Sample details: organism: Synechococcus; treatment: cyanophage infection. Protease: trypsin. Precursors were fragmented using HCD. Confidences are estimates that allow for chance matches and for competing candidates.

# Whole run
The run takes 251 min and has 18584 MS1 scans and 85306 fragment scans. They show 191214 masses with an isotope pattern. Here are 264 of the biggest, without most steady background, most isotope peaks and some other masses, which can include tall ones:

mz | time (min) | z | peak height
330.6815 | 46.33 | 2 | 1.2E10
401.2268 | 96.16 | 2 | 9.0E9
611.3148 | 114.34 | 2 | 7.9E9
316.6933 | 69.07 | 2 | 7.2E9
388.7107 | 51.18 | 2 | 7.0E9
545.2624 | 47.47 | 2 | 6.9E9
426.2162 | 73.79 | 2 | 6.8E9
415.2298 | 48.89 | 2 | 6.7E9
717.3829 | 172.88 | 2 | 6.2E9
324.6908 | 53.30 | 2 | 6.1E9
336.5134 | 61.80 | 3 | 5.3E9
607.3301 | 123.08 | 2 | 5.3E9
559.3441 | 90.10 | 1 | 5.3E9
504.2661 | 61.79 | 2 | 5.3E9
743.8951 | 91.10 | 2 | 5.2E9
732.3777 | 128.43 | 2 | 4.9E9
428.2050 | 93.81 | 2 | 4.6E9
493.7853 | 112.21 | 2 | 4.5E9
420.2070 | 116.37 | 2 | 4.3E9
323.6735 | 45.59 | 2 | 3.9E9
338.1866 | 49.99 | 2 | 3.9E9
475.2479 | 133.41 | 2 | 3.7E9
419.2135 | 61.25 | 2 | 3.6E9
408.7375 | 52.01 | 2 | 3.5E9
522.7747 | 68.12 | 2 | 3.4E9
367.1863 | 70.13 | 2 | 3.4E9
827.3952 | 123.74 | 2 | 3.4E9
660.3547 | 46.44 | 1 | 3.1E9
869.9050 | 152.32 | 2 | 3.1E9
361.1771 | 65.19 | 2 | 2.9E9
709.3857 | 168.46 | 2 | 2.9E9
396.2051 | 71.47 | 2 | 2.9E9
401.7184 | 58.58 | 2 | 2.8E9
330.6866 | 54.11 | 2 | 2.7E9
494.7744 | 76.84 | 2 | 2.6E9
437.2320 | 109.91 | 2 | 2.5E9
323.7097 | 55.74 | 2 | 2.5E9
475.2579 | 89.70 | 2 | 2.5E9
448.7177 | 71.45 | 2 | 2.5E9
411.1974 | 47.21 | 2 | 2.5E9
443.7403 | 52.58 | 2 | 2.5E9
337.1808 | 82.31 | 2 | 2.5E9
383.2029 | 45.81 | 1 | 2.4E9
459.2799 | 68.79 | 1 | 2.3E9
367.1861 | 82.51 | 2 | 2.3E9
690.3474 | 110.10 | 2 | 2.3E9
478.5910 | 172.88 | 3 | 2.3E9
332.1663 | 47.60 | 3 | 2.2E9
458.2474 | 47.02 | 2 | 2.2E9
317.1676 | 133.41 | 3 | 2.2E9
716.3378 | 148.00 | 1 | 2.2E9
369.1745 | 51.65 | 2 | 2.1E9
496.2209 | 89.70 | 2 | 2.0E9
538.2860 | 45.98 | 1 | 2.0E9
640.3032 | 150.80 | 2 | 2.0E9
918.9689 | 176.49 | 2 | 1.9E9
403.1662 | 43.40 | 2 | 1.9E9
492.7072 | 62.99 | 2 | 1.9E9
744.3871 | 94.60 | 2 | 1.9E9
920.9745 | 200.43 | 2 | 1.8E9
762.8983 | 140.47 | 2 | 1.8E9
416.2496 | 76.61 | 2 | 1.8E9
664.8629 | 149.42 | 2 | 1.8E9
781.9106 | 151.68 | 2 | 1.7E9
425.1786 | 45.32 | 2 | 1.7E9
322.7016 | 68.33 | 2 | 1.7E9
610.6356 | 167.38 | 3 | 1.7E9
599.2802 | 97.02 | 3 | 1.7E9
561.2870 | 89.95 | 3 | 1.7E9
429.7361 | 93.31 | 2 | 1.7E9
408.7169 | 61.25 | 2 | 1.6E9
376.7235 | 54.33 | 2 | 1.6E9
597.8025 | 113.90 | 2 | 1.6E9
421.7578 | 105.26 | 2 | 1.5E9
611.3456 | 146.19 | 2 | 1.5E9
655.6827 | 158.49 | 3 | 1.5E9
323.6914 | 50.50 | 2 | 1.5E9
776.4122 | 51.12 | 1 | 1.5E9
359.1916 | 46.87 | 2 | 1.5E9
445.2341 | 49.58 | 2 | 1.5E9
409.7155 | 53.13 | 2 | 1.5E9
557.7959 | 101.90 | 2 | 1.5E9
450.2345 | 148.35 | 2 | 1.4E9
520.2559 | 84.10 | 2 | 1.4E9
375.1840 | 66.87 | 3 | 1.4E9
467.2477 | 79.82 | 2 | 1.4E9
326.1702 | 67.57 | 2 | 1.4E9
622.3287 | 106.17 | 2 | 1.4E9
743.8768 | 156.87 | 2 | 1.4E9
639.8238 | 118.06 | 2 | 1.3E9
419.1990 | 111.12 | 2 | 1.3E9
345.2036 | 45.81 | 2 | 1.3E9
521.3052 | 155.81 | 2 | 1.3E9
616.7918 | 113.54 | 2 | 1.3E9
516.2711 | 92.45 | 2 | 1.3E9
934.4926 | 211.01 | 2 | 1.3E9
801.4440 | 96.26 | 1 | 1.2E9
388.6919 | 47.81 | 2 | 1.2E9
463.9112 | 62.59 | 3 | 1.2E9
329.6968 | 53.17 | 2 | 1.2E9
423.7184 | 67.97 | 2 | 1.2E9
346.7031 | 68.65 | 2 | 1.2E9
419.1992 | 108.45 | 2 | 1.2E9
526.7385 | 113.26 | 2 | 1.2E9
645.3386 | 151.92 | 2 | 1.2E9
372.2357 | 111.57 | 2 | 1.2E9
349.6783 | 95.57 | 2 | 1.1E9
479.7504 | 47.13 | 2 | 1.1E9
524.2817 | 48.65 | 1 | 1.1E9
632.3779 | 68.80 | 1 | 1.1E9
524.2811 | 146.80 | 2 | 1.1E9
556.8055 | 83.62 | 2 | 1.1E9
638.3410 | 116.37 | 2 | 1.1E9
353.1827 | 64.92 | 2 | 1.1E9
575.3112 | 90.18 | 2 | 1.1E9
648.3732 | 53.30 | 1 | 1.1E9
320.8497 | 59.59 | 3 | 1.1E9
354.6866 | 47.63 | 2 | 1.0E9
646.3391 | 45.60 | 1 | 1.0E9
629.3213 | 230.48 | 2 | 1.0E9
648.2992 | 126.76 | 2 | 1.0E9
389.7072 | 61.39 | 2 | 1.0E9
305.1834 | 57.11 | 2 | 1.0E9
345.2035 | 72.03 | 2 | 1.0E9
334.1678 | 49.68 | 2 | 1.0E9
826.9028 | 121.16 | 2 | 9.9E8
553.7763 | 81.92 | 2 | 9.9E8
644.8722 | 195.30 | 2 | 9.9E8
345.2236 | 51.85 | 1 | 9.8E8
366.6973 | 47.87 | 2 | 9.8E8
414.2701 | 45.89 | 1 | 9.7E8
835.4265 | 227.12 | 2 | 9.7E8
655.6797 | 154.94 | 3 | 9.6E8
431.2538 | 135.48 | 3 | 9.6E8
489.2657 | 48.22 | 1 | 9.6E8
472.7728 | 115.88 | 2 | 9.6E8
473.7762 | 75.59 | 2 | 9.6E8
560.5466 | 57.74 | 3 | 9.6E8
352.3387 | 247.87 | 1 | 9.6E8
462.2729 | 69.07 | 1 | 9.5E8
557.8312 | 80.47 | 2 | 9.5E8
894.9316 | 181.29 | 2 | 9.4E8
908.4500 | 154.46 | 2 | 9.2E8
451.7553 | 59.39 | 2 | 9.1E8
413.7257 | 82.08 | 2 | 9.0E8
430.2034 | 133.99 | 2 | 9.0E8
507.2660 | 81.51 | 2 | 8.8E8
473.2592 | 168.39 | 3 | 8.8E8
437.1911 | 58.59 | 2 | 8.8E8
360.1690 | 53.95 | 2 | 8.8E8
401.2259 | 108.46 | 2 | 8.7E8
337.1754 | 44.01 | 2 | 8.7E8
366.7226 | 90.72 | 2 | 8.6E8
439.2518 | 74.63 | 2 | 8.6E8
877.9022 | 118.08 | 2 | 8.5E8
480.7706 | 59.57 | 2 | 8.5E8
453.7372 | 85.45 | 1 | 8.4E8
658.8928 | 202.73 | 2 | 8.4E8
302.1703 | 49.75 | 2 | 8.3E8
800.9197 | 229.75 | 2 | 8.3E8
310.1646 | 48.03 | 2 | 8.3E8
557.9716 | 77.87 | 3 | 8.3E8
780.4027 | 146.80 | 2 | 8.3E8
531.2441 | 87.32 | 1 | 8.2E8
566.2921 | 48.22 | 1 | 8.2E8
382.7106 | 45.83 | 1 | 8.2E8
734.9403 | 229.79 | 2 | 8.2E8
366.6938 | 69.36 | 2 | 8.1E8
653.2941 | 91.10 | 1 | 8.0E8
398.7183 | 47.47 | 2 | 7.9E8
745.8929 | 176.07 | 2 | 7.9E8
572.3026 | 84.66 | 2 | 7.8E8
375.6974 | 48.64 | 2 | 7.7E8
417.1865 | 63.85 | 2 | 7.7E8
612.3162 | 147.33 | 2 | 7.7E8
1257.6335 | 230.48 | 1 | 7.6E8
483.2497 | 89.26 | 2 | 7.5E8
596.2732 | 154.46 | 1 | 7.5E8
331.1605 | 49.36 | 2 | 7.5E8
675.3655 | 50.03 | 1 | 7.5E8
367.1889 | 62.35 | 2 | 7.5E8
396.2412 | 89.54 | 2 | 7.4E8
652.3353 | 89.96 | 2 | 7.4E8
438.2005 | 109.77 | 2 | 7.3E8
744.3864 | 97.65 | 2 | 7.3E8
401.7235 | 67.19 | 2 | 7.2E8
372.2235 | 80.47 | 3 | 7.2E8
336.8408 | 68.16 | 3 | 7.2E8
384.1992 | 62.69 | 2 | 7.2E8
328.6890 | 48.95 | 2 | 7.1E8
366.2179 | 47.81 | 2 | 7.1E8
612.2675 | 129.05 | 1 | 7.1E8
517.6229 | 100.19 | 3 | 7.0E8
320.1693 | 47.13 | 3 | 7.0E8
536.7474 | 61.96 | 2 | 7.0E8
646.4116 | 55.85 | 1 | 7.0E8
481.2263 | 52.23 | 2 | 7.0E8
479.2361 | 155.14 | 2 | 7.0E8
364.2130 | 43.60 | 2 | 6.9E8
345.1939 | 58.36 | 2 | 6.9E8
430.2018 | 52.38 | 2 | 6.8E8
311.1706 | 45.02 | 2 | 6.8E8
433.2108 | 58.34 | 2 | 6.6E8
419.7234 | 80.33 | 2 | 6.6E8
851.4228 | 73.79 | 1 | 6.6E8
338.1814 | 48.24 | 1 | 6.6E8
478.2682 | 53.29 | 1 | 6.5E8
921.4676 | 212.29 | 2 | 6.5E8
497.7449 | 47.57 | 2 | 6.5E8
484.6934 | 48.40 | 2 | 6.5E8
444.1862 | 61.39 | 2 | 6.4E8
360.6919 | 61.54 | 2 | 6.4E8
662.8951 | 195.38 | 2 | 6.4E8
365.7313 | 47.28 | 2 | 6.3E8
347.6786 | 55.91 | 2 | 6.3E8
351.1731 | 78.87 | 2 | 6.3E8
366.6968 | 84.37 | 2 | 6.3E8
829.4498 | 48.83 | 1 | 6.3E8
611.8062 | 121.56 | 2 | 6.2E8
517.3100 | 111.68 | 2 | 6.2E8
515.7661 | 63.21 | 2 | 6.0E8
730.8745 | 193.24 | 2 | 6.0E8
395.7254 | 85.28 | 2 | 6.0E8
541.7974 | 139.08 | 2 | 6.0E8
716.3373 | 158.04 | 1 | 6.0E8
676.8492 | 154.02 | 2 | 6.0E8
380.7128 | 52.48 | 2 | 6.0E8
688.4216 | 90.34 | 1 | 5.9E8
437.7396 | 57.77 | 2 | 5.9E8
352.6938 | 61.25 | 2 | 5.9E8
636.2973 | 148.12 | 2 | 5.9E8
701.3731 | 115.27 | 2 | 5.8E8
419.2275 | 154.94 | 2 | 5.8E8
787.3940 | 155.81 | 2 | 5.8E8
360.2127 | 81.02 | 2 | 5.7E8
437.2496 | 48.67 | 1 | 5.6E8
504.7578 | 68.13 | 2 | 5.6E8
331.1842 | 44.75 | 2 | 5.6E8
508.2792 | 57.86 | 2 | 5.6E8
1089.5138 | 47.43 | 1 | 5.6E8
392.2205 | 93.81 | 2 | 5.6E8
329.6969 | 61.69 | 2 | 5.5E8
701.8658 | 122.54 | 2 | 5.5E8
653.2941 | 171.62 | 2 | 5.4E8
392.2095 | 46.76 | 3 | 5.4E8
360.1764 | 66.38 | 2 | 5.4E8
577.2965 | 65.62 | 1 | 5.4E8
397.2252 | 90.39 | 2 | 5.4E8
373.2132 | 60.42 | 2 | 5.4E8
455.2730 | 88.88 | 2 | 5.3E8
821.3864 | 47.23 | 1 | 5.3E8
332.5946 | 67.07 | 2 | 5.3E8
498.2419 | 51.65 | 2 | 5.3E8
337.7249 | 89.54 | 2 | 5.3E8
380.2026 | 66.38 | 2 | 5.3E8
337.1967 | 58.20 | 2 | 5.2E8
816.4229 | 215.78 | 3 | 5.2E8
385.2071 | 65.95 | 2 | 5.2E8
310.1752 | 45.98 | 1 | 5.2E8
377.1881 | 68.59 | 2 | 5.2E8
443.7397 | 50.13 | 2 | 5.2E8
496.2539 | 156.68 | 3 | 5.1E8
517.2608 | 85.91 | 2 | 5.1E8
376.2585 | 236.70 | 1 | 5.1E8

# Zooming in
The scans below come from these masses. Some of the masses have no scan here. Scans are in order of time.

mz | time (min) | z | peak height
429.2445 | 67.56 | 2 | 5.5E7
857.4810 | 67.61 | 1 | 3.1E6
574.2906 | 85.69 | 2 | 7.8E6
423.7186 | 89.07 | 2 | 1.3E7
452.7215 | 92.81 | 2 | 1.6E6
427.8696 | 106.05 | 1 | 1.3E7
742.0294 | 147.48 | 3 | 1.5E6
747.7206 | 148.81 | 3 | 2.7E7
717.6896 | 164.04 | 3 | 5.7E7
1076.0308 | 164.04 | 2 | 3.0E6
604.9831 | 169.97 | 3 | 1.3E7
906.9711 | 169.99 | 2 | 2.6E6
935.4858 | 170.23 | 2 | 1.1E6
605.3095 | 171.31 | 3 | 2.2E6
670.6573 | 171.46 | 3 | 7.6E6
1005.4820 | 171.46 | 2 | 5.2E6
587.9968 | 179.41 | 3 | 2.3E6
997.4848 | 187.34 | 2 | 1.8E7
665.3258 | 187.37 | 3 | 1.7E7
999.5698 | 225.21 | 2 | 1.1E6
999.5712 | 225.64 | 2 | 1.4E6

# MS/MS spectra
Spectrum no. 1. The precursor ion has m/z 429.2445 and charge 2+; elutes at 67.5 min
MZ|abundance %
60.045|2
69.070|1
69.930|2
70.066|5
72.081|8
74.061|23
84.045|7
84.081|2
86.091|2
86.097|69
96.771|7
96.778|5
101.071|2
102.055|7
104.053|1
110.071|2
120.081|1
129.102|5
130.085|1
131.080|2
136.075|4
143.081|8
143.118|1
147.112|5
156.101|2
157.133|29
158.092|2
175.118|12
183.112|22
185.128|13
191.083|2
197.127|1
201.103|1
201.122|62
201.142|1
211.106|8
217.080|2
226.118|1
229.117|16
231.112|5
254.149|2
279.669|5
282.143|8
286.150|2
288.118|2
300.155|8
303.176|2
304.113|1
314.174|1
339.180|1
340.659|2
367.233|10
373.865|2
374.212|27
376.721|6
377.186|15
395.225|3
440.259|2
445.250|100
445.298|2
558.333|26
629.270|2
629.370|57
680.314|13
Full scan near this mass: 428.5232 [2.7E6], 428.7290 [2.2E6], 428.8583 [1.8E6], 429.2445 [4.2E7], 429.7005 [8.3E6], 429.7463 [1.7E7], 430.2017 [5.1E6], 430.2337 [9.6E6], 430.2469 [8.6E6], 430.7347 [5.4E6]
Peaks accounted for: y1 +R = 175.118, y2 +Q = 303.176, y3 +A = 374.212, y4 +A = 445.250, y5 +I = 558.333, y5(2+) = 279.669, y6 +A = 629.370, b2 +EV = 229.117, b3 +A = 300.155, y1-NH3 = 158.092, y2-NH3 = 286.150, b2-H2O = 211.106, b3-H2O = 282.143, b4-H2O = 395.225, a1 = 102.055, a2 = 201.122, internal AA = 143.081, internal AI-CO = 157.133, internal AI = 185.128, V immonium = 72.081, E-H2O immonium = 84.045, L/I immonium = 86.097, Q immonium = 101.071
Peptide matches:
- EVAIAAQR (0.98)

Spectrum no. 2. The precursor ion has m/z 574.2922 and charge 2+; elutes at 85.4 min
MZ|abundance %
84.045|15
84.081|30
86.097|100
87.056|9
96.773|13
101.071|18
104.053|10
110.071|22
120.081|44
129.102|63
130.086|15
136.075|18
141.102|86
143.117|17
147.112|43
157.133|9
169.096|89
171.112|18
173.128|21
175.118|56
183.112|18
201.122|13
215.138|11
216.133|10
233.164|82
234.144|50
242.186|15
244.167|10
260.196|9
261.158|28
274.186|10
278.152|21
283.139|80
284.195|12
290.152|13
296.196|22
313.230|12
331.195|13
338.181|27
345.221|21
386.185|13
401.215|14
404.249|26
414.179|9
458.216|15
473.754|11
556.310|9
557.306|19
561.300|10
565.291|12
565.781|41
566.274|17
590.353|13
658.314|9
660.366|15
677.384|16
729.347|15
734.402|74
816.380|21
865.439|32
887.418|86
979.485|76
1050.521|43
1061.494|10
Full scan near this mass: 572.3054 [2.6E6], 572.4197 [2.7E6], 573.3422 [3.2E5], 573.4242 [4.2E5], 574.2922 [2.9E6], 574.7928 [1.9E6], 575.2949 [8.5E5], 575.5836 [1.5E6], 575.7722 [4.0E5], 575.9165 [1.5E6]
Peaks accounted for: y1 +K = 147.112, y2 +S = 234.144, y4 +GI = 404.249, y6 +SV = 590.353, y7 +S = 677.384, y8 +G = 734.402, y9 +M = 865.439, y10 +N = 979.485, y11 +A = 1050.521, b2 +PA = 169.096, b3 +N = 283.139, b4 +M = 414.179, y1-H2O = 129.102, y1-NH3 = 130.086, y2-H2O = 216.133, a2 = 141.102, a4 = 386.185, parent-NH3(2+) = 565.781, internal GI-CO = 143.117, internal GI = 171.112, internal IS-CO = 173.128, internal IS-H2O = 183.112, internal IS = 201.122, K-NH3 immonium = 84.081, L/I immonium = 86.097, N immonium = 87.056, M immonium = 104.053
Peptide matches:
- PANMGSSVGISK (0.99)

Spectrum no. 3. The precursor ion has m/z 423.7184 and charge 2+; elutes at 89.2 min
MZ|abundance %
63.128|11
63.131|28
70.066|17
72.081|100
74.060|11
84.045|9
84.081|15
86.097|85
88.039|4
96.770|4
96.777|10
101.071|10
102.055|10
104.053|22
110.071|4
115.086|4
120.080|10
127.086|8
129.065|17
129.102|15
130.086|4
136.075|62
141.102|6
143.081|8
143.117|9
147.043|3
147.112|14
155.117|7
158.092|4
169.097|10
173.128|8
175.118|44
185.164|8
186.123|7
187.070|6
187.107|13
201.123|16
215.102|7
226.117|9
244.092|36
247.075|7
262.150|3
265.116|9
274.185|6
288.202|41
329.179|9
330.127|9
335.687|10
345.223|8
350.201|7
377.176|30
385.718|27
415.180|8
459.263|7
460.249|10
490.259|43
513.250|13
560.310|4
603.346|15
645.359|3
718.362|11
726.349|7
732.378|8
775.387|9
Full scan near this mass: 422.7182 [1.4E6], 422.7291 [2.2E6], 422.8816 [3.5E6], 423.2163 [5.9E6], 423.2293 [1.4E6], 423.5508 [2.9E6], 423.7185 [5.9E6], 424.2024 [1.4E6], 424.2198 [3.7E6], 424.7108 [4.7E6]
Peaks accounted for: y1 +R = 175.118, y2 +L = 288.202, y4 +DS = 490.259, y5 +L = 603.346, y7 +GD = 775.387, b2 +AG = 129.065, b3 +D = 244.092, y1-NH3 = 158.092, a2 = 101.071, L/I immonium = 86.097, D immonium = 88.039
Peptide matches:
- AGDLDSLR (0.98)

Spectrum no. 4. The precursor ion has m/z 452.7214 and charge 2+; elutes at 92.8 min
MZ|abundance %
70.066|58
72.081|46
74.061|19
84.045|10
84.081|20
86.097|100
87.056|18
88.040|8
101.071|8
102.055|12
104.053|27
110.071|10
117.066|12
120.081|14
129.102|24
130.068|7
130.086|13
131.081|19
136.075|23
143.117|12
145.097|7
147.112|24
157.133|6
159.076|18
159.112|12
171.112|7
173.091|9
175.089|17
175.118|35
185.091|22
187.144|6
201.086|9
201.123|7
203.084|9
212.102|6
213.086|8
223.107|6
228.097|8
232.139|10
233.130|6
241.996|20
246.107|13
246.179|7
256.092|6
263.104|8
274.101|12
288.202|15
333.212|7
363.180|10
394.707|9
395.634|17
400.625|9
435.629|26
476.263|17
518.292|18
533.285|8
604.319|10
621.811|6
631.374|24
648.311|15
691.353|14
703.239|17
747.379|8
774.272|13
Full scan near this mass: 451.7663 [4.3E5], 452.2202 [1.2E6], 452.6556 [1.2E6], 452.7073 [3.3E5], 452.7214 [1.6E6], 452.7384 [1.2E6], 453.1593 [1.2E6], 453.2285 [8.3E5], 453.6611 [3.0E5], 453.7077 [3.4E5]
Peaks accounted for: y1 +R = 175.118, y2 +G = 232.139, y3 +M = 363.180, y4 +L = 476.263, y5 +Q = 604.319, y6 +S = 691.353, y7(2+) +P = 394.707, b2 +DP = 213.086, a1 = 88.040, a2 = 185.091, P immonium = 70.066, Q-NH3 immonium = 84.045, L/I immonium = 86.097, Q immonium = 101.071, M immonium = 104.053
Peptide matches:
- DPSQLMGR isolated at M+1 (0.98)

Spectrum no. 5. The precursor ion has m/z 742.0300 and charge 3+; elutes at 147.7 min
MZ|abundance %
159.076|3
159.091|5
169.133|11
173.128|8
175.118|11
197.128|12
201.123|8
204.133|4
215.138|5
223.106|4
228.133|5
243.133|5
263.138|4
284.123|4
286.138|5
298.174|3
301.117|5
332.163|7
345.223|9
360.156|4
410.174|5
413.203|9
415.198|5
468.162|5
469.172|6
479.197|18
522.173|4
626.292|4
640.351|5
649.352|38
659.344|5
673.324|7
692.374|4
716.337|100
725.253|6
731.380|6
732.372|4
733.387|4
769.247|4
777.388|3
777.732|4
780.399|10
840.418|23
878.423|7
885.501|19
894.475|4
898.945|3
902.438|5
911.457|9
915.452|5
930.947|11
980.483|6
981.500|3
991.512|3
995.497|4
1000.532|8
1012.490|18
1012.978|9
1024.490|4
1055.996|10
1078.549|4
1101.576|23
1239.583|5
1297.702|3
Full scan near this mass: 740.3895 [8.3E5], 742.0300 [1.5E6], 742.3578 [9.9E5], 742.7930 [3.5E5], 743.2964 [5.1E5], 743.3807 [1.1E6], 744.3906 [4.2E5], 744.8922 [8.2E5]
Peaks accounted for: y2 +GK = 204.133, y8 = 878.423, y10 +VT = 1078.549, y17(2+) = 902.438, y18(2+) +G = 930.947, y19(2+) +Y = 1012.490, y20(2+) +S = 1055.996, b2 +IS = 201.123, y18-CH4SO(2+) = 898.945, y19-CH4SO(2+) = 980.483, a2 = 173.128
Peptide matches:
- ISYGGAQAH(+57.02)FGVTPDLTTM(+15.99)GK (0.35)

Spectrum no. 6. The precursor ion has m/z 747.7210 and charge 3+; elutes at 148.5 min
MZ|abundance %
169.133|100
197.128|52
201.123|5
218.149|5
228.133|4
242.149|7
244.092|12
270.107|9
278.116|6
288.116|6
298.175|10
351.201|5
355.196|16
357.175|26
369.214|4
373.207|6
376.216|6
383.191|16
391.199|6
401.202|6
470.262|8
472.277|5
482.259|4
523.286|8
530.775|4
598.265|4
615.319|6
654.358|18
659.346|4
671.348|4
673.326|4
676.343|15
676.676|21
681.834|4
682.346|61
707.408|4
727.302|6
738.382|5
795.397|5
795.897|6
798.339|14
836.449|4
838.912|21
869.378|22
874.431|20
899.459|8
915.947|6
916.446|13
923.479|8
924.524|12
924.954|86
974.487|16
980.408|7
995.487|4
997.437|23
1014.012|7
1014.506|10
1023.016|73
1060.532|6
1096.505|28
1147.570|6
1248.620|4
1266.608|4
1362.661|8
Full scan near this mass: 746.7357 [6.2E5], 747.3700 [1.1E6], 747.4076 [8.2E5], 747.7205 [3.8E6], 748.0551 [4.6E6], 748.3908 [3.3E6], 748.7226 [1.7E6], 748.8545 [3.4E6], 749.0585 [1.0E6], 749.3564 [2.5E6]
Peaks accounted for: y2 +AK = 218.149, y4 +SA = 376.216, y5 +F = 523.286, y7 +AI = 707.408, y8 +E = 836.449, y9 +S = 923.479, y10 +H = 1060.532, y10(2+) = 530.775, y11 +S = 1147.570, y12 +T = 1248.620, y13 +N = 1362.661, y13(2+) = 681.834, y14(2+) +L = 738.382, y15(2+) +N = 795.397, y16(2+) +S = 838.912, y17(2+) +A = 874.431, y18(2+) +T = 924.954, y19(2+) +V = 974.487, y20(2+) +P = 1023.016, y20(3+) = 682.346, b2 +PV = 197.128, y2-NH3 = 201.123, y13-NH3(2+) = 673.326, y18-H2O(2+) = 915.947, y18-NH3(2+) = 916.446, y20-H2O(2+) = 1014.012, y20-NH3(2+) = 1014.506, a2 = 169.133, internal NL = 228.133, internal SEA-H2O = 270.107, internal SEA = 288.116, internal PVT = 298.175, internal PVTA = 369.214, internal SEAI = 401.202, y15(2+) 13C = 795.897
Peptide matches:
- PVPVTASNLNTSHSEAIFSAAK (0.98)

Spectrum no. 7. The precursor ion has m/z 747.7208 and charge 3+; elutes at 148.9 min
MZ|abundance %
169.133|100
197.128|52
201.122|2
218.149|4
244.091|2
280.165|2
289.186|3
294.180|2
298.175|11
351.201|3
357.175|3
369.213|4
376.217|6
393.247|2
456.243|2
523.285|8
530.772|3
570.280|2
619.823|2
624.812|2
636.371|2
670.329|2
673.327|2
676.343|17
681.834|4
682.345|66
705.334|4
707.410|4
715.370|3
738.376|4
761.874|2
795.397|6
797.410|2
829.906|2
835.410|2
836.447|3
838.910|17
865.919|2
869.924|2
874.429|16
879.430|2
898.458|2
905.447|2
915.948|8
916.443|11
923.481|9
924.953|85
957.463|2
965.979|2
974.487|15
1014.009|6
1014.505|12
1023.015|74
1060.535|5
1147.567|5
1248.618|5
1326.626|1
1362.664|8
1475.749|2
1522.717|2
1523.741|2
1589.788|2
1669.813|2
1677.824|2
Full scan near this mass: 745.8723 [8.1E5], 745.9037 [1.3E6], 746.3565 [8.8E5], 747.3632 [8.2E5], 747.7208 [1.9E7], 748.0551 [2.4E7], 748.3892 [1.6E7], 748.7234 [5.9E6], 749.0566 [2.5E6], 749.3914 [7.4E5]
The same precursor as scan 6 and at about the same time. The peaks in common include that scan's y14(2+), y15(2+), y16(2+), y17(2+), y18(2+), y19(2+), y20(2+) and y20(3+).
Peaks accounted for: y2 +AK = 218.149, y3 +A = 289.186, y4 +S = 376.217, y5 +F = 523.285, y6 +I = 636.371, y7 +A = 707.410, y8 +E = 836.447, y9 +S = 923.481, y10 +H = 1060.535, y10(2+) = 530.772, y11 +S = 1147.567, y12 +T = 1248.618, y12(2+) = 624.812, y13 +N = 1362.664, y13(2+) = 681.834, y14 +L = 1475.749, y14(2+) = 738.376, y15 +N = 1589.788, y15(2+) = 795.397, y16(2+) +S = 838.910, y17(2+) +A = 874.429, y18(2+) +T = 924.953, y19(2+) +V = 974.487, y20(2+) +P = 1023.015, y20(3+) = 682.345, y21(3+) +V = 715.370, b2 +PV = 197.128, b3 +P = 294.180, b4 +V = 393.247, y2-NH3 = 201.122, y13-NH3(2+) = 673.327, y16-H2O(2+) = 829.906, y17-NH3(2+) = 865.919, y18-H2O(2+) = 915.948, y18-NH3(2+) = 916.443, y19-NH3(2+) = 965.979, y20-H2O(2+) = 1014.009, y20-NH3(2+) = 1014.505, a2 = 169.133, internal PVT-H2O = 280.165, internal PVT = 298.175, internal PVTA = 369.213, internal PVTAS = 456.243
Peptide matches:
- PVPVTASNLNTSHSEAIFSAAK (0.99)

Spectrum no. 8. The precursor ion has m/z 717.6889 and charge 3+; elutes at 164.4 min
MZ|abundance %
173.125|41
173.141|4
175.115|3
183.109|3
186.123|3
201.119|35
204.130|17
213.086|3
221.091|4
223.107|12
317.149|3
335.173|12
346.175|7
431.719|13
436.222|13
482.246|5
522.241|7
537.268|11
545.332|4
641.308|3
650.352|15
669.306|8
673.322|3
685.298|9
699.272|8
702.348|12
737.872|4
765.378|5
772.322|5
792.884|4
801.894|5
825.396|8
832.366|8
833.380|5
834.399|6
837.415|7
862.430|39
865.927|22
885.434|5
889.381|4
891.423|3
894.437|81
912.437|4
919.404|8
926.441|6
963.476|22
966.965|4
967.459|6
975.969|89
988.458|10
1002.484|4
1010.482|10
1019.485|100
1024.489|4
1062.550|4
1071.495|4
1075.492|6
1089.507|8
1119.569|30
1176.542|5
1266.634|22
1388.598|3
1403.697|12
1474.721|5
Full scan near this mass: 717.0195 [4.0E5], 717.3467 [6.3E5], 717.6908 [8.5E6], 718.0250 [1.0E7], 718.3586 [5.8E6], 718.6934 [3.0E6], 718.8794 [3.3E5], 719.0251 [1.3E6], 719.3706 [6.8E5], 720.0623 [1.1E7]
Peaks accounted for: y3 +MGK = 335.173, y4 +T = 436.222, y5 +T = 537.268, y6 +L = 650.352, y7 +D = 765.378, y8 +P = 862.430, y8(2+) = 431.719, y9 +T = 963.476, y9(2+) = 482.246, y10 +V = 1062.550, y11 +G = 1119.569, y12 +F = 1266.634, y13 +H = 1403.697, y13(2+) = 702.348, y14 +A = 1474.721, y14(2+) = 737.872, y15(2+) +Q = 801.894, y16(2+) +A = 837.415, y17(2+) +G = 865.927, y18(2+) +G = 894.437, y19(2+) +Y = 975.969, y20(2+) +S = 1019.485, b11 = 1089.507, y2-H2O = 186.123, y15-H2O(2+) = 792.884, y19-H2O(2+) = 966.965, y19-NH3(2+) = 967.459, y20-H2O(2+) = 1010.482, b3-H2O = 346.175, b11-H2O = 1071.495, internal PD = 213.086, internal YG = 221.091
Peptide matches:
- ISYGGAQAHFGVTPDLTTMGK (0.99)

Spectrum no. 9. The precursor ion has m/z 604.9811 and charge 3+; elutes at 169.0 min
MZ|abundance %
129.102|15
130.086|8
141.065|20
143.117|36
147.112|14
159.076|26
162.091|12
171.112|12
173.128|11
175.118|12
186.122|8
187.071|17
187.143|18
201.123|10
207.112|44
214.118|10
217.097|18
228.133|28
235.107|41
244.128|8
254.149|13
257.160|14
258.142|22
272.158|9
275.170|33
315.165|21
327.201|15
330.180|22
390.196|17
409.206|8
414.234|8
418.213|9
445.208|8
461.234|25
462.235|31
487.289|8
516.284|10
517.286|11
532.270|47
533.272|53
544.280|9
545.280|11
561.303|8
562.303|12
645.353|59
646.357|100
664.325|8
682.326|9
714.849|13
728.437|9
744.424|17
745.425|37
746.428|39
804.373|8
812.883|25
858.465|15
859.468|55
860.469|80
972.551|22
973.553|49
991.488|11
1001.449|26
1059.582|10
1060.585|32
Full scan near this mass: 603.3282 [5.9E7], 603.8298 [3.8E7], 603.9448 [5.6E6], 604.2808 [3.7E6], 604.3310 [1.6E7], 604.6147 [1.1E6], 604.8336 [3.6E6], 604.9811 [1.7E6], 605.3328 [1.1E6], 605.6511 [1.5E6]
Peaks accounted for: y1 +R = 175.118, y8 = 1001.449, y12(2+) = 664.325, y13(2+) +T = 714.849, b2 +GI = 171.112, b3 +T = 272.158, b3-H2O = 254.149, a2 = 143.117
Peptide matches:
- GITITAAAISTSWNNHR (0.90)

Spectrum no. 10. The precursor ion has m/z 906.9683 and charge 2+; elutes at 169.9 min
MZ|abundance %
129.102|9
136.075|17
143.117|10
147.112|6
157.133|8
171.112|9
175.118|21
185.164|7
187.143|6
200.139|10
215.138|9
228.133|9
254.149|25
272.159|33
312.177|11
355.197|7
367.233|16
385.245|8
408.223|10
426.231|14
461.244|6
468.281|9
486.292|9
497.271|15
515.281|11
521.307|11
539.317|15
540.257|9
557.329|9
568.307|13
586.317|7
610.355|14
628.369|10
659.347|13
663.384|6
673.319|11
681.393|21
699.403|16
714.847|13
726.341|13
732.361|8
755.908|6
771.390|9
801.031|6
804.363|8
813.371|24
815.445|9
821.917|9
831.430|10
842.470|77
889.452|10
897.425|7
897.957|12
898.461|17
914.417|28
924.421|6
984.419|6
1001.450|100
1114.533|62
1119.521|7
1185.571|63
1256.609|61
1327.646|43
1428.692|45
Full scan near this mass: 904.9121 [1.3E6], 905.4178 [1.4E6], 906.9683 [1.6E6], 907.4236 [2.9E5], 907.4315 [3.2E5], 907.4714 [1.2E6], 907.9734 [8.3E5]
The same neutral mass as scan 9, in a different charge state. Recurring here: scan 9's b2, b3, y1, y8 and y13(2+).
Peaks accounted for: y1 +R = 175.118, y2 +H = 312.177, y4 +NN = 540.257, y5 +W = 726.341, y6 +S = 813.371, y7 +T = 914.417, y8 +S = 1001.450, y9 +I = 1114.533, y10 +A = 1185.571, y11 +A = 1256.609, y12 +A = 1327.646, y13 +T = 1428.692, y13(2+) = 714.847, y14(2+) +I = 771.390, y15(2+) +T = 821.917, b2 +GI = 171.112, b3 +T = 272.159, b4 +I = 385.245, b5 +T = 486.292, b6 +A = 557.329, b7 +A = 628.369, b8 +A = 699.403, y8-NH3 = 984.419, b3-H2O = 254.149, b4-H2O = 367.233, b5-H2O = 468.281, b6-H2O = 539.317, b7-H2O = 610.355, b8-H2O = 681.393, a2 = 143.117, parent-H2O(2+) = 897.957, parent-NH3(2+) = 898.461, internal IT-CO = 187.143, internal IT = 215.138
Peptide matches:
- GITITAAAISTSWNNHR (0.99)

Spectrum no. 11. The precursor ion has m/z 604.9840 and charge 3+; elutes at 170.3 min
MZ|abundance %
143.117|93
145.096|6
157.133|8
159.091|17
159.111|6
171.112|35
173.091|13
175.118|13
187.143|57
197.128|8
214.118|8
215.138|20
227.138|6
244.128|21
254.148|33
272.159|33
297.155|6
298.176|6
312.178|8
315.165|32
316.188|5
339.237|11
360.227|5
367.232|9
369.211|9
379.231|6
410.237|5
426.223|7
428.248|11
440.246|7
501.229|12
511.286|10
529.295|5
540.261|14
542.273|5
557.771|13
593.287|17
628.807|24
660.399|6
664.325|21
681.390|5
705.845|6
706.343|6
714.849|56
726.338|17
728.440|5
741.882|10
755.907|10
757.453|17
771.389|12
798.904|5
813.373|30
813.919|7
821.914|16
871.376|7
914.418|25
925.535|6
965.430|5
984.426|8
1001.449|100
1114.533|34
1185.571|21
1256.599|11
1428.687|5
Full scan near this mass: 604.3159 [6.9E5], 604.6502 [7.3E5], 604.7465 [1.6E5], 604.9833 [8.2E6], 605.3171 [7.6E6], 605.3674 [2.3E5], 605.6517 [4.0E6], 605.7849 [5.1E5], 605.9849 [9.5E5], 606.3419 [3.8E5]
The same neutral mass as scan 10, in a different charge state and at about the same time. The peaks in common include that scan's y8, y9, y10, y11, y13, y13(2+), y14(2+) and y15(2+).
Peaks accounted for: y1 +R = 175.118, y2 +H = 312.178, y3 +N = 426.223, y4 +N = 540.261, y5 +W = 726.338, y6 +S = 813.373, y7 +T = 914.418, y8 +S = 1001.449, y8(2+) = 501.229, y9 +I = 1114.533, y9(2+) = 557.771, y10 +A = 1185.571, y10(2+) = 593.287, y11 +A = 1256.599, y11(2+) = 628.807, y12(2+) +A = 664.325, y13 +T = 1428.687, y13(2+) = 714.849, y14(2+) +I = 771.389, y15(2+) +T = 821.914, b2 +GI = 171.112, b3 +T = 272.159, y8-NH3 = 984.426, y13-H2O(2+) = 705.845, b3-H2O = 254.148, b4-H2O = 367.232, b8-H2O = 681.390, a2 = 143.117, internal TA-CO = 145.096, internal TA = 173.091, internal IT-CO = 187.143, internal IT-H2O = 197.128, internal AAA = 214.118, internal IT = 215.138, internal TAA = 244.128, internal TAAA = 315.165, W immonium = 159.091, y13-H2O(2+) 13C = 706.343
Peptide matches:
- GITITAAAISTSWNNHR (0.99)

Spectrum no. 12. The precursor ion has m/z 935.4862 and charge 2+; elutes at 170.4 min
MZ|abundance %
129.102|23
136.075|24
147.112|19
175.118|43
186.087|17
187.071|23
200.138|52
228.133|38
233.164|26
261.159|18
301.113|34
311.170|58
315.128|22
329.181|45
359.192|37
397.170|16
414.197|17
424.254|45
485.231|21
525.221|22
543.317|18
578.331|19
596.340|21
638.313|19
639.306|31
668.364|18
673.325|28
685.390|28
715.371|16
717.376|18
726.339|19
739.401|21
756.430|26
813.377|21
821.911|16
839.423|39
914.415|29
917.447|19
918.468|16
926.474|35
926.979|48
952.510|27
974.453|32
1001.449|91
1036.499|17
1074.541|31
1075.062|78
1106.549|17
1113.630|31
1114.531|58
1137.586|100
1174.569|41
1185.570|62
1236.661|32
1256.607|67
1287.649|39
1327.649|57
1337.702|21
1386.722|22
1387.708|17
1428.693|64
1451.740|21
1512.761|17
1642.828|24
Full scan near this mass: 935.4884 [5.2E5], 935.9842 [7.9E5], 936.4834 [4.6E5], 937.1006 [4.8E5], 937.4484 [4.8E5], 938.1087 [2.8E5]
Peaks accounted for: y1 +R = 175.118, y5 = 726.339, y6 +S = 813.377, y7 +T = 914.415, y8 +S = 1001.449, y9 +I = 1114.531, y10 +A = 1185.570, y11 +A = 1256.607, y12 +A = 1327.649, y13 +T = 1428.693, y15 +TI = 1642.828, y15(2+) = 821.911, b2 +(+57.02)-GI = 228.133, b3 +T = 329.181, b5 +IT = 543.317, b7 +AA = 685.390, b8 +A = 756.430, b3-H2O = 311.170, b4-H2O = 424.254, b6-H2O = 596.340, b16-H2O(2+) = 839.423, a2 = 200.138, parent-H2O(2+) = 926.474, parent-NH3(2+) = 926.979
Peptide matches:
- (+57.02)-GITITAAAISTSWNNHR (0.30)

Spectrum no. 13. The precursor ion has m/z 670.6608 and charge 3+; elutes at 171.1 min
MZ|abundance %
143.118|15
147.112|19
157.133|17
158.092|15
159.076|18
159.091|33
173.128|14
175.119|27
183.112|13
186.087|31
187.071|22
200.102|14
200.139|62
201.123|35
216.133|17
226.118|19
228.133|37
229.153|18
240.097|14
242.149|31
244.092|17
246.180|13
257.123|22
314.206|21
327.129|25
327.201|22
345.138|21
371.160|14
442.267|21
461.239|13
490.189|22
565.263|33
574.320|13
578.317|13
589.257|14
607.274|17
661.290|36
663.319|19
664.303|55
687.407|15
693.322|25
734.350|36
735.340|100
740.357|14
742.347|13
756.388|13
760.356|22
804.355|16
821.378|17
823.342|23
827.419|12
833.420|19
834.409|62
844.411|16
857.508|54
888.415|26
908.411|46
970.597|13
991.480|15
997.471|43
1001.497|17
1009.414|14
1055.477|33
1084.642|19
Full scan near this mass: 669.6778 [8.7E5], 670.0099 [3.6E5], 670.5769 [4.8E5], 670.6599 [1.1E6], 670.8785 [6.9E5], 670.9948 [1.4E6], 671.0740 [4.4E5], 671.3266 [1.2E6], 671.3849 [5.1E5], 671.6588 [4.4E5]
Peaks accounted for: y1 +K = 147.112, y2 +V = 246.180, y5 +GM(+15.99)D = 565.263, y6 +Q = 693.322, y7 +Q = 821.378, y8 +S = 908.411, y9 +F = 1055.477, b2 +NL = 228.133, b3 +V = 327.201, b7 = 756.388, b8 +A = 827.419, y2-NH3 = 229.153, y7-NH3 = 804.355, y8-CH4SO = 844.411, y9-CH4SO = 991.480, a2 = 200.139
Peptide matches:
- NLVEQTAAQFSQQGM(+15.99)DVK (0.90)

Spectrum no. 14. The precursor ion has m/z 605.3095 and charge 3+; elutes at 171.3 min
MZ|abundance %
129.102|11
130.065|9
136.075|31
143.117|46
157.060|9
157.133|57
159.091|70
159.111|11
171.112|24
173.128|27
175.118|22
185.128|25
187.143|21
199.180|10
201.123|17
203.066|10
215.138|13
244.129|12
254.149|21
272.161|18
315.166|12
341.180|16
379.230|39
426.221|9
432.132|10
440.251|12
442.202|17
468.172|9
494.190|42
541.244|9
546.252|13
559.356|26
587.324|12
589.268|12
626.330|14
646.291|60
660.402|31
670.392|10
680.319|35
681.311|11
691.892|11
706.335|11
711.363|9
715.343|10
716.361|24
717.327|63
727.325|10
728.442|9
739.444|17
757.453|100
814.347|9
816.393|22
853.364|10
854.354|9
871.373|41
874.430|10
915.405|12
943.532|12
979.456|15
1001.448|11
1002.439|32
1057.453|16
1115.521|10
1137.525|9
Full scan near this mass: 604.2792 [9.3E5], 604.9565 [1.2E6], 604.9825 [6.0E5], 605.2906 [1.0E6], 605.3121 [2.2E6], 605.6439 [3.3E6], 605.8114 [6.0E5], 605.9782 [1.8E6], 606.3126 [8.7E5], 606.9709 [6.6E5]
Compared with scan 11, this peptide measures about 0.98 Da heavier. The peaks in common include scan 11's b2, b3, y1 and y3. Moved by the same mass: that scan's y4 to 541.244, y5 to 727.325, y7 to 915.405, y8 to 1002.439, y9 to 1115.521.
Peaks accounted for: y1 +R = 175.118, y3 +NH = 426.221, y4 +N(+0.98) = 541.244, y5 +W = 727.325, y7 +TS = 915.405, y8 +S = 1002.439, y9 +I = 1115.521, y13(2+) = 715.343, b2 +GI = 171.112, b3 +T = 272.161, y13-H2O(2+) = 706.335, b3-H2O = 254.149, a2 = 143.117, internal TAA = 244.129, internal TAAA = 315.166, W immonium = 159.091
Peptide matches:
- GITITAAAISTSWN(+0.98)NHR (0.98)

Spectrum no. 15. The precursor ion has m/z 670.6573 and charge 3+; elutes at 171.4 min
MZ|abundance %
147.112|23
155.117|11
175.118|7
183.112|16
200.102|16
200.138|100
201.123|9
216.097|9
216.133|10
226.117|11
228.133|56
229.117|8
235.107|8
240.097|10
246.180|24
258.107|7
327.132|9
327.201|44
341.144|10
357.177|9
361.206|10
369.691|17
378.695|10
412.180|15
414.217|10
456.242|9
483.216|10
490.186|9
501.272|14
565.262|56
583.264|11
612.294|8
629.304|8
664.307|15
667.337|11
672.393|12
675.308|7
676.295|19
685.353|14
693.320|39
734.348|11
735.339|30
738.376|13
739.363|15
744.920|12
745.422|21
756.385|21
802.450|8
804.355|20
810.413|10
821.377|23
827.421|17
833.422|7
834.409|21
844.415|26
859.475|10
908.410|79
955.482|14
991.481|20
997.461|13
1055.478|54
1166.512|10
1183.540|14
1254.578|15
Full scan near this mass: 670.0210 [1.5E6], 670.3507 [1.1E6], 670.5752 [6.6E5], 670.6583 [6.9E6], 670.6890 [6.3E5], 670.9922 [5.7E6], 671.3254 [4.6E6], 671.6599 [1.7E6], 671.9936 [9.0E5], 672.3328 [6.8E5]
Same precursor as scan 13 and at about the same time. Shared peaks include scan 13's b8, y1, y2, y5, y6, y7, y8 and y9.
Peaks accounted for: y1 +K = 147.112, y2 +V = 246.180, y3 +D = 361.206, y5 +GM(+15.99) = 565.262, y6 +Q = 693.320, y7 +Q = 821.377, y8 +S = 908.410, y9 +F = 1055.478, y10 +Q = 1183.540, y11 +A = 1254.578, b2 +NL = 228.133, b3 +V = 327.201, b4 +E = 456.242, b6 +QT = 685.353, b7 +A = 756.385, b8 +A = 827.421, b9 +Q = 955.482, y6-H2O = 675.308, y6-NH3 = 676.295, y7-NH3 = 804.355, y8-CH4SO = 844.415, y9-CH4SO = 991.481, y10-NH3 = 1166.512, y10-H2O(2+) = 583.264, b6-H2O = 667.337, b7-H2O = 738.376, b7-NH3 = 739.363, a2 = 200.138, internal AQ = 200.102, internal VE-CO = 201.123, internal SQ = 216.097, internal VE = 229.117, internal FS = 235.107, internal EQ-H2O = 240.097, internal EQ = 258.107, internal VEQ = 357.177
Peptide matches:
- NLVEQTAAQFSQQGM(+15.99)DVK (0.99)

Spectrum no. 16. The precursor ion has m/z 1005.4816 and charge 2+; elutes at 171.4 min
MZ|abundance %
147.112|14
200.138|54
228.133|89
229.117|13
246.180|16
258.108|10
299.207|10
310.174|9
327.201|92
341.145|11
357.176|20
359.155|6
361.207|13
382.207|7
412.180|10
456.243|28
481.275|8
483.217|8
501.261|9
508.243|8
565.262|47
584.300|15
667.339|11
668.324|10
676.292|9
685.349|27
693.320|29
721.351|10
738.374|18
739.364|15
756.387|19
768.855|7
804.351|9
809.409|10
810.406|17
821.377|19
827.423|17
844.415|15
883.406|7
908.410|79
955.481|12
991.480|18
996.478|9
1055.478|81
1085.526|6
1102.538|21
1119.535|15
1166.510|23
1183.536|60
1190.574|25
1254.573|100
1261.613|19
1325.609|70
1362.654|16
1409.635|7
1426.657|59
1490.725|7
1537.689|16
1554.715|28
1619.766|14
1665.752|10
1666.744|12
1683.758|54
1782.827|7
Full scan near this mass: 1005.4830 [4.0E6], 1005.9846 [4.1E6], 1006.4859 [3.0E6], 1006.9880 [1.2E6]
The same neutral mass as scan 15, in a different charge state and at about the same time. Shared peaks include that scan's y3, y5, y6, y7, y8, y9, y10 and y11.
Peaks accounted for: y1 +K = 147.112, y2 +V = 246.180, y3 +D = 361.207, y4 +M(+15.99) = 508.243, y5 +G = 565.262, y6 +Q = 693.320, y7 +Q = 821.377, y8 +S = 908.410, y9 +F = 1055.478, y10 +Q = 1183.536, y11 +A = 1254.573, y12 +A = 1325.609, y13 +T = 1426.657, y14 +Q = 1554.715, y15 +E = 1683.758, y16 +V = 1782.827, b2 +NL = 228.133, b3 +V = 327.201, b4 +E = 456.243, b5 +Q = 584.300, b6 +T = 685.349, b7 +A = 756.387, b8 +A = 827.423, b9 +Q = 955.481, b10 +F = 1102.538, y5-CH4SO = 501.261, y6-NH3 = 676.292, y7-NH3 = 804.351, y8-CH4SO = 844.415, y9-CH4SO = 991.480, y10-CH4SO = 1119.535, y10-NH3 = 1166.510, y11-CH4SO = 1190.574, y12-CH4SO = 1261.613, y13-CH4SO = 1362.654, y13-NH3 = 1409.635, y14-CH4SO = 1490.725, y14-NH3 = 1537.689, y14-H2O(2+) = 768.855, y15-CH4SO = 1619.766, y15-H2O = 1665.752, y15-NH3 = 1666.744, y16-NH3(2+) = 883.406, b3-NH3 = 310.174, b6-H2O = 667.339, b6-NH3 = 668.324, b7-H2O = 738.374, b7-NH3 = 739.364, b8-H2O = 809.409, b10-NH3 = 1085.526, a2 = 200.138, a3 = 299.207, parent-H2O(2+) = 996.478, internal VE = 229.117, internal EQ = 258.108, internal EQT-H2O = 341.145, internal VEQ = 357.176, internal EQT = 359.155
Peptide matches:
- NLVEQTAAQFSQQGM(+15.99)DVK (0.99)

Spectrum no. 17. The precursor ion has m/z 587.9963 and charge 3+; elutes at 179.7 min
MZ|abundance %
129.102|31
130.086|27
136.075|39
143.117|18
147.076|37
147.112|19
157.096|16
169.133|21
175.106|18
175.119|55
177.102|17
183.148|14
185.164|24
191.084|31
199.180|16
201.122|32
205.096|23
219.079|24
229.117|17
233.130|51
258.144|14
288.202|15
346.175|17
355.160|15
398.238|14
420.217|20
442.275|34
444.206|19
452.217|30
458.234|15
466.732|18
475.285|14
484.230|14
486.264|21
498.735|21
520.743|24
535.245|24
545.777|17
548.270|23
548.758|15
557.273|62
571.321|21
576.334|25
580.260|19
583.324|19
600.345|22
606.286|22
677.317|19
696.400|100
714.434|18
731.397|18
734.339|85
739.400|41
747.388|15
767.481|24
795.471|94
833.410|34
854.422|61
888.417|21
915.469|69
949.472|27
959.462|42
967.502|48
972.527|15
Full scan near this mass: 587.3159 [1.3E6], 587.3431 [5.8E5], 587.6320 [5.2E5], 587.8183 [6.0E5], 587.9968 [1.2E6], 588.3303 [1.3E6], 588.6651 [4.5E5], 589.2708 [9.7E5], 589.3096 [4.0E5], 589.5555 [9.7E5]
Peaks accounted for: y1 +K = 147.112, y4 +SLQ = 475.285, y5 +T = 576.334, y6 +Y = 739.400, y7 +D = 854.422, y8 +L = 967.502, b4 = 486.264, b5 +P = 583.324, b6 +L = 696.400, b7 +V = 795.471, b7(2+) = 398.238, y1-H2O = 129.102, y1-NH3 = 130.086, y2-NH3 = 258.144, Y immonium = 136.075
Peptide matches:
- SRLEPLVLDYTSLQK (0.99)

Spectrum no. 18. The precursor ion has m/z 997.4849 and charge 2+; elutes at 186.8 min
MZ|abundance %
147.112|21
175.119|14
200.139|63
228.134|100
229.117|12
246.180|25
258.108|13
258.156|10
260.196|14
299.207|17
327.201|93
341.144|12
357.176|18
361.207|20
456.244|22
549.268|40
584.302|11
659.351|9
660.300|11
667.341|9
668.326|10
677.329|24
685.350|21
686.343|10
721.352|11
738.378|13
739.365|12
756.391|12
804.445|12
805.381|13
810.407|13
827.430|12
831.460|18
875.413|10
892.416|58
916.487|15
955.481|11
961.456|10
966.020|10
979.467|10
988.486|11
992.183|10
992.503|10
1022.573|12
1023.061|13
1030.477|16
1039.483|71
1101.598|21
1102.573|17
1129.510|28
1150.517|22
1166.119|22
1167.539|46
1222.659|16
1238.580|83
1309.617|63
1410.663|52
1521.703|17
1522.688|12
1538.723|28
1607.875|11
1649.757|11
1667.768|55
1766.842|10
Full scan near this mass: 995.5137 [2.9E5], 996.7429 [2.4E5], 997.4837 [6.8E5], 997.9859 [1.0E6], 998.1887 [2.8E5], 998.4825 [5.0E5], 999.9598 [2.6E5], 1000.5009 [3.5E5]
Against scan 16, this peptide measures about 15.99 Da lighter. Shared peaks include that scan's b5, b6, b7, b8, b9, y1, y2 and y3. Shifted by that mass: that scan's y5 to 549.268, y6 to 677.329, y7 to 805.381, y8 to 892.416, y9 to 1039.483.
Peaks accounted for: y1 +K = 147.112, y2 +V = 246.180, y3 +D = 361.207, y5 +GM = 549.268, y6 +Q = 677.329, y7 +Q = 805.381, y8 +S = 892.416, y9 +F = 1039.483, y10 +Q = 1167.539, y11 +A = 1238.580, y12 +A = 1309.617, y13 +T = 1410.663, y14 +Q = 1538.723, y15 +E = 1667.768, y16 +V = 1766.842, b2 +NL = 228.134, b3 +V = 327.201, b4 +E = 456.244, b5 +Q = 584.302, b6 +T = 685.350, b7 +A = 756.391, b8 +A = 827.430, b9 +Q = 955.481, y6-NH3 = 660.300, y10-NH3 = 1150.517, y14-NH3 = 1521.703, y15-H2O = 1649.757, y16-NH3(2+) = 875.413, b6-H2O = 667.341, b6-NH3 = 668.326, b7-H2O = 738.378, b7-NH3 = 739.365, a2 = 200.139, a3 = 299.207, parent-H2O(2+) = 988.486, internal VE = 229.117, internal EQ = 258.108, internal VEQ = 357.176
Peptide matches:
- NLVEQTAAQFSQQGMDVK (0.99)

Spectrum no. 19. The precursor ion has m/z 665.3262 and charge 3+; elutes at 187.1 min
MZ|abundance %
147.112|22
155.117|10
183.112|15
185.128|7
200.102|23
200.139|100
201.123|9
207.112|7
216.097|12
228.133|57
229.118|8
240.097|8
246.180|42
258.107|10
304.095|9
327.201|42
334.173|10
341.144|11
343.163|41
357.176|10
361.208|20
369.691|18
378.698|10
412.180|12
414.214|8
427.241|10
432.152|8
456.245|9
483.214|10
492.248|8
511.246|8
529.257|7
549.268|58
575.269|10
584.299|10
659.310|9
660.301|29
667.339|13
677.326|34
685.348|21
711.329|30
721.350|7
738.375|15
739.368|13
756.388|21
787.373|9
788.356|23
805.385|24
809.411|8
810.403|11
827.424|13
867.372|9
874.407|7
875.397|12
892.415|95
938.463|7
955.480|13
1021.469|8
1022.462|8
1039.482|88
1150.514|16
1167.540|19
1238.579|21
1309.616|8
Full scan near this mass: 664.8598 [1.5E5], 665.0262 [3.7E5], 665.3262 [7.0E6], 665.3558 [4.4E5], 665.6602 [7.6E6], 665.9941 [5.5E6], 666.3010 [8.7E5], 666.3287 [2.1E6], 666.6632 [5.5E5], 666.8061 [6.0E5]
Same neutral mass as scan 18, in a different charge state and at about the same time. Recurring here: that scan's y5, y6, y7, y8, y9, y10, y11 and y12.
Peaks accounted for: y1 +K = 147.112, y2 +V = 246.180, y3 +D = 361.208, y4 +M = 492.248, y5 +G = 549.268, y6 +Q = 677.326, y7 +Q = 805.385, y8 +S = 892.415, y9 +F = 1039.482, y10 +Q = 1167.540, y11 +A = 1238.579, y12 +A = 1309.616, b2 +NL = 228.133, b3 +V = 327.201, b4 +E = 456.245, b5 +Q = 584.299, b6 +T = 685.348, b7 +A = 756.388, b8 +A = 827.424, b9 +Q = 955.480, y6-NH3 = 660.301, y7-H2O = 787.373, y7-NH3 = 788.356, y8-H2O = 874.407, y8-NH3 = 875.397, y9-H2O = 1021.469, y9-NH3 = 1022.462, y10-NH3 = 1150.514, y10-H2O(2+) = 575.269, b6-H2O = 667.339, b7-H2O = 738.375, b8-H2O = 809.411, b8-NH3 = 810.403, b9-NH3 = 938.463, a2 = 200.139, internal AQ = 200.102, internal VE-CO = 201.123, internal SQ = 216.097, internal VE = 229.118, internal EQ-H2O = 240.097, internal EQ = 258.107, internal GMD = 304.095, internal VEQ = 357.176, internal QGMD = 432.152
Peptide matches:
- NLVEQTAAQFSQQGMDVK (0.99)

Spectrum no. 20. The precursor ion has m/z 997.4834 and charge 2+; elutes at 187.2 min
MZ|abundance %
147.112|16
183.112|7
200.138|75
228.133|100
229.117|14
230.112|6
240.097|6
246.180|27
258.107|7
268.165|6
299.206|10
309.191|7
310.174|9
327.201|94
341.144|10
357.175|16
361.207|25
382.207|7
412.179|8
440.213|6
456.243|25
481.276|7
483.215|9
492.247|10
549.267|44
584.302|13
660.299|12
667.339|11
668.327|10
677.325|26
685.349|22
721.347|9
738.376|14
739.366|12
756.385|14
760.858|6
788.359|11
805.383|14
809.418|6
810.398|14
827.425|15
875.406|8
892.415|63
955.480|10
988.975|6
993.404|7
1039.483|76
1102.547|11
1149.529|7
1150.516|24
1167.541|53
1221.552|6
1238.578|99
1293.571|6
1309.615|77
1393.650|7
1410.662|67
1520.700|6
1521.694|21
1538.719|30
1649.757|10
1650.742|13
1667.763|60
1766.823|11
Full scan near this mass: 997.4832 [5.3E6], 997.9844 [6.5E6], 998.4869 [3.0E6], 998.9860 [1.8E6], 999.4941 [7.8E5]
Same precursor as scan 18 and at about the same time. Shared peaks include scan 18's y9, y10, y11, y12, y13, y14, y15 and y16.
Peaks accounted for: y1 +K = 147.112, y2 +V = 246.180, y3 +D = 361.207, y4 +M = 492.247, y5 +G = 549.267, y6 +Q = 677.325, y7 +Q = 805.383, y8 +S = 892.415, y9 +F = 1039.483, y10 +Q = 1167.541, y11 +A = 1238.578, y12 +A = 1309.615, y13 +T = 1410.662, y14 +Q = 1538.719, y15 +E = 1667.763, y16 +V = 1766.823, b2 +NL = 228.133, b3 +V = 327.201, b4 +E = 456.243, b5 +Q = 584.302, b6 +T = 685.349, b7 +A = 756.385, b8 +A = 827.425, b9 +Q = 955.480, b10 +F = 1102.547, y6-NH3 = 660.299, y7-NH3 = 788.359, y10-H2O = 1149.529, y10-NH3 = 1150.516, y11-NH3 = 1221.552, y14-H2O = 1520.700, y14-NH3 = 1521.694, y14-H2O(2+) = 760.858, y15-H2O = 1649.757, y15-NH3 = 1650.742, b3-H2O = 309.191, b3-NH3 = 310.174, b6-H2O = 667.339, b6-NH3 = 668.327, b7-H2O = 738.376, b8-H2O = 809.418, b8-NH3 = 810.398, a2 = 200.138, a3 = 299.206, parent-NH3(2+) = 988.975, internal VE = 229.117, internal QT = 230.112, internal EQ-H2O = 240.097, internal EQ = 258.107, internal VEQ = 357.175
Peptide matches:
- NLVEQTAAQFSQQGMDVK (0.99)

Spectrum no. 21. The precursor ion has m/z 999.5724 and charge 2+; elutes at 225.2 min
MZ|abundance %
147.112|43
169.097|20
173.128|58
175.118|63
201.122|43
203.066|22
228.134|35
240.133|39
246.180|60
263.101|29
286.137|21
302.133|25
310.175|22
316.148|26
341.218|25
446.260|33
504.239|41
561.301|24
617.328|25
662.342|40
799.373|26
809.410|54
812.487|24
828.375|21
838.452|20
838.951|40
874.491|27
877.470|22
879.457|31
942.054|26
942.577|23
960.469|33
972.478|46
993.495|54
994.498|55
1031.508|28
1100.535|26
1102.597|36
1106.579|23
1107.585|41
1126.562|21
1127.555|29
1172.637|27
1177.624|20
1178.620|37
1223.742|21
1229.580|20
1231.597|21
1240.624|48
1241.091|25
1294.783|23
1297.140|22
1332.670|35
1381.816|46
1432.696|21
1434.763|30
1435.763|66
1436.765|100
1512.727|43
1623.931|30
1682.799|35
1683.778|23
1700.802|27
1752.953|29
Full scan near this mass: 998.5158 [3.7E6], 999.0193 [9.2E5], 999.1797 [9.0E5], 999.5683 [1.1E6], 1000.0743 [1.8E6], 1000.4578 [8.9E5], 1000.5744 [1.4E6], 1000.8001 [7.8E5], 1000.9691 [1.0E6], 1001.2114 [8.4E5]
Peaks accounted for: y1 +K = 147.112, y2 +V = 246.180, y4 +AE = 446.260, y12 = 1223.742, y13 +A = 1294.783, y14 +S = 1381.816, y19(2+) = 942.054, b2 +DF = 263.101, b5 +LGA = 504.239, b6 +L = 617.328, b12 = 1172.637, b17 = 1623.931, b18 +E = 1752.953
Peptide matches:
- DFLGALSAAAVRPAVIAEVK (0.99)

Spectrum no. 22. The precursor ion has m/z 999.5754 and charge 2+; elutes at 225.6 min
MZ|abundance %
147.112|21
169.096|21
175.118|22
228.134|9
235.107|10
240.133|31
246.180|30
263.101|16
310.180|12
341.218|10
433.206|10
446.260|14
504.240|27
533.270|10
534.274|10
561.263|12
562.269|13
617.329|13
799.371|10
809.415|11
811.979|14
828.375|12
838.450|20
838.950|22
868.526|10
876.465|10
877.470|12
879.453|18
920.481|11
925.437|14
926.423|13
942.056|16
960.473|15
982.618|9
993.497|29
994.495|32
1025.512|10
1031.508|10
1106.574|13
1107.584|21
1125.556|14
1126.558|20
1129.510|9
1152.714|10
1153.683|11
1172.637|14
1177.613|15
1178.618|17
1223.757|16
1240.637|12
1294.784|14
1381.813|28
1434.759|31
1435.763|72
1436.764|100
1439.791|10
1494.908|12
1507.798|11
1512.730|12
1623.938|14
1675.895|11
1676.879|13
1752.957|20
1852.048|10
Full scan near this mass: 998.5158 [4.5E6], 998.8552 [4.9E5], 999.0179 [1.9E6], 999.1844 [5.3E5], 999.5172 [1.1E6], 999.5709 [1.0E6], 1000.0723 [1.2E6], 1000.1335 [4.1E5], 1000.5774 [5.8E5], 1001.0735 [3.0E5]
Same precursor as scan 21 and at about the same time. Recurring here: that scan's b18, y1, y2, y4, y12, y13, y14 and y19(2+).
Peaks accounted for: y1 +K = 147.112, y2 +V = 246.180, y4 +AE = 446.260, y9 = 982.618, y11 +AV = 1152.714, y12 +A = 1223.757, y13 +A = 1294.784, y14 +S = 1381.813, y15 +L = 1494.908, y17(2+) +GA = 811.979, y18(2+) +L = 868.526, y19(2+) +F = 942.056, b2 +DF = 263.101, b4 +LG = 433.206, b5 +A = 504.240, b6 +L = 617.329, b12 = 1172.637, b15 +PAV = 1439.791, b17 +IA = 1623.938, b18 +E = 1752.957, b19 +V = 1852.048, a2 = 235.107
Peptide matches:
- DFLGALSAAAVRPAVIAEVK (0.99)

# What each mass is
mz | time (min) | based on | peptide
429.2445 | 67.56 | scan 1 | EVAIAAQR
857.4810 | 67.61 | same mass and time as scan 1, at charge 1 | EVAIAAQR
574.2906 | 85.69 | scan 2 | PANMGSSVGISK
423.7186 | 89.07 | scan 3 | AGDLDSLR
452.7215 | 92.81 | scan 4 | DPSQLMGR isolated at M+1
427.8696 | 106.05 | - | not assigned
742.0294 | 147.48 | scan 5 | ISYGGAQAH(+57.02)FGVTPDLTTM(+15.99)GK (only a guess)
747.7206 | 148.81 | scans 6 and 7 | PVPVTASNLNTSHSEAIFSAAK
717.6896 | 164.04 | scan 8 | ISYGGAQAHFGVTPDLTTMGK
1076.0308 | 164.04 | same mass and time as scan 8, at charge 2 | ISYGGAQAHFGVTPDLTTMGK
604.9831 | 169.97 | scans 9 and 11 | GITITAAAISTSWNNHR
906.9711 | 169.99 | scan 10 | GITITAAAISTSWNNHR
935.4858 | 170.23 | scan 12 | (+57.02)-GITITAAAISTSWNNHR (only a guess)
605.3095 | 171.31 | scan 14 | GITITAAAISTSWN(+0.98)NHR
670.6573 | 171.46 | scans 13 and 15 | NLVEQTAAQFSQQGM(+15.99)DVK
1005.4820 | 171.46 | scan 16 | NLVEQTAAQFSQQGM(+15.99)DVK
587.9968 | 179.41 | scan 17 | SRLEPLVLDYTSLQK
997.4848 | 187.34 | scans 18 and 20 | NLVEQTAAQFSQQGMDVK
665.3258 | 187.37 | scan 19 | NLVEQTAAQFSQQGMDVK
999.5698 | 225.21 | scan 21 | DFLGALSAAAVRPAVIAEVK
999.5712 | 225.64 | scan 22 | DFLGALSAAAVRPAVIAEVK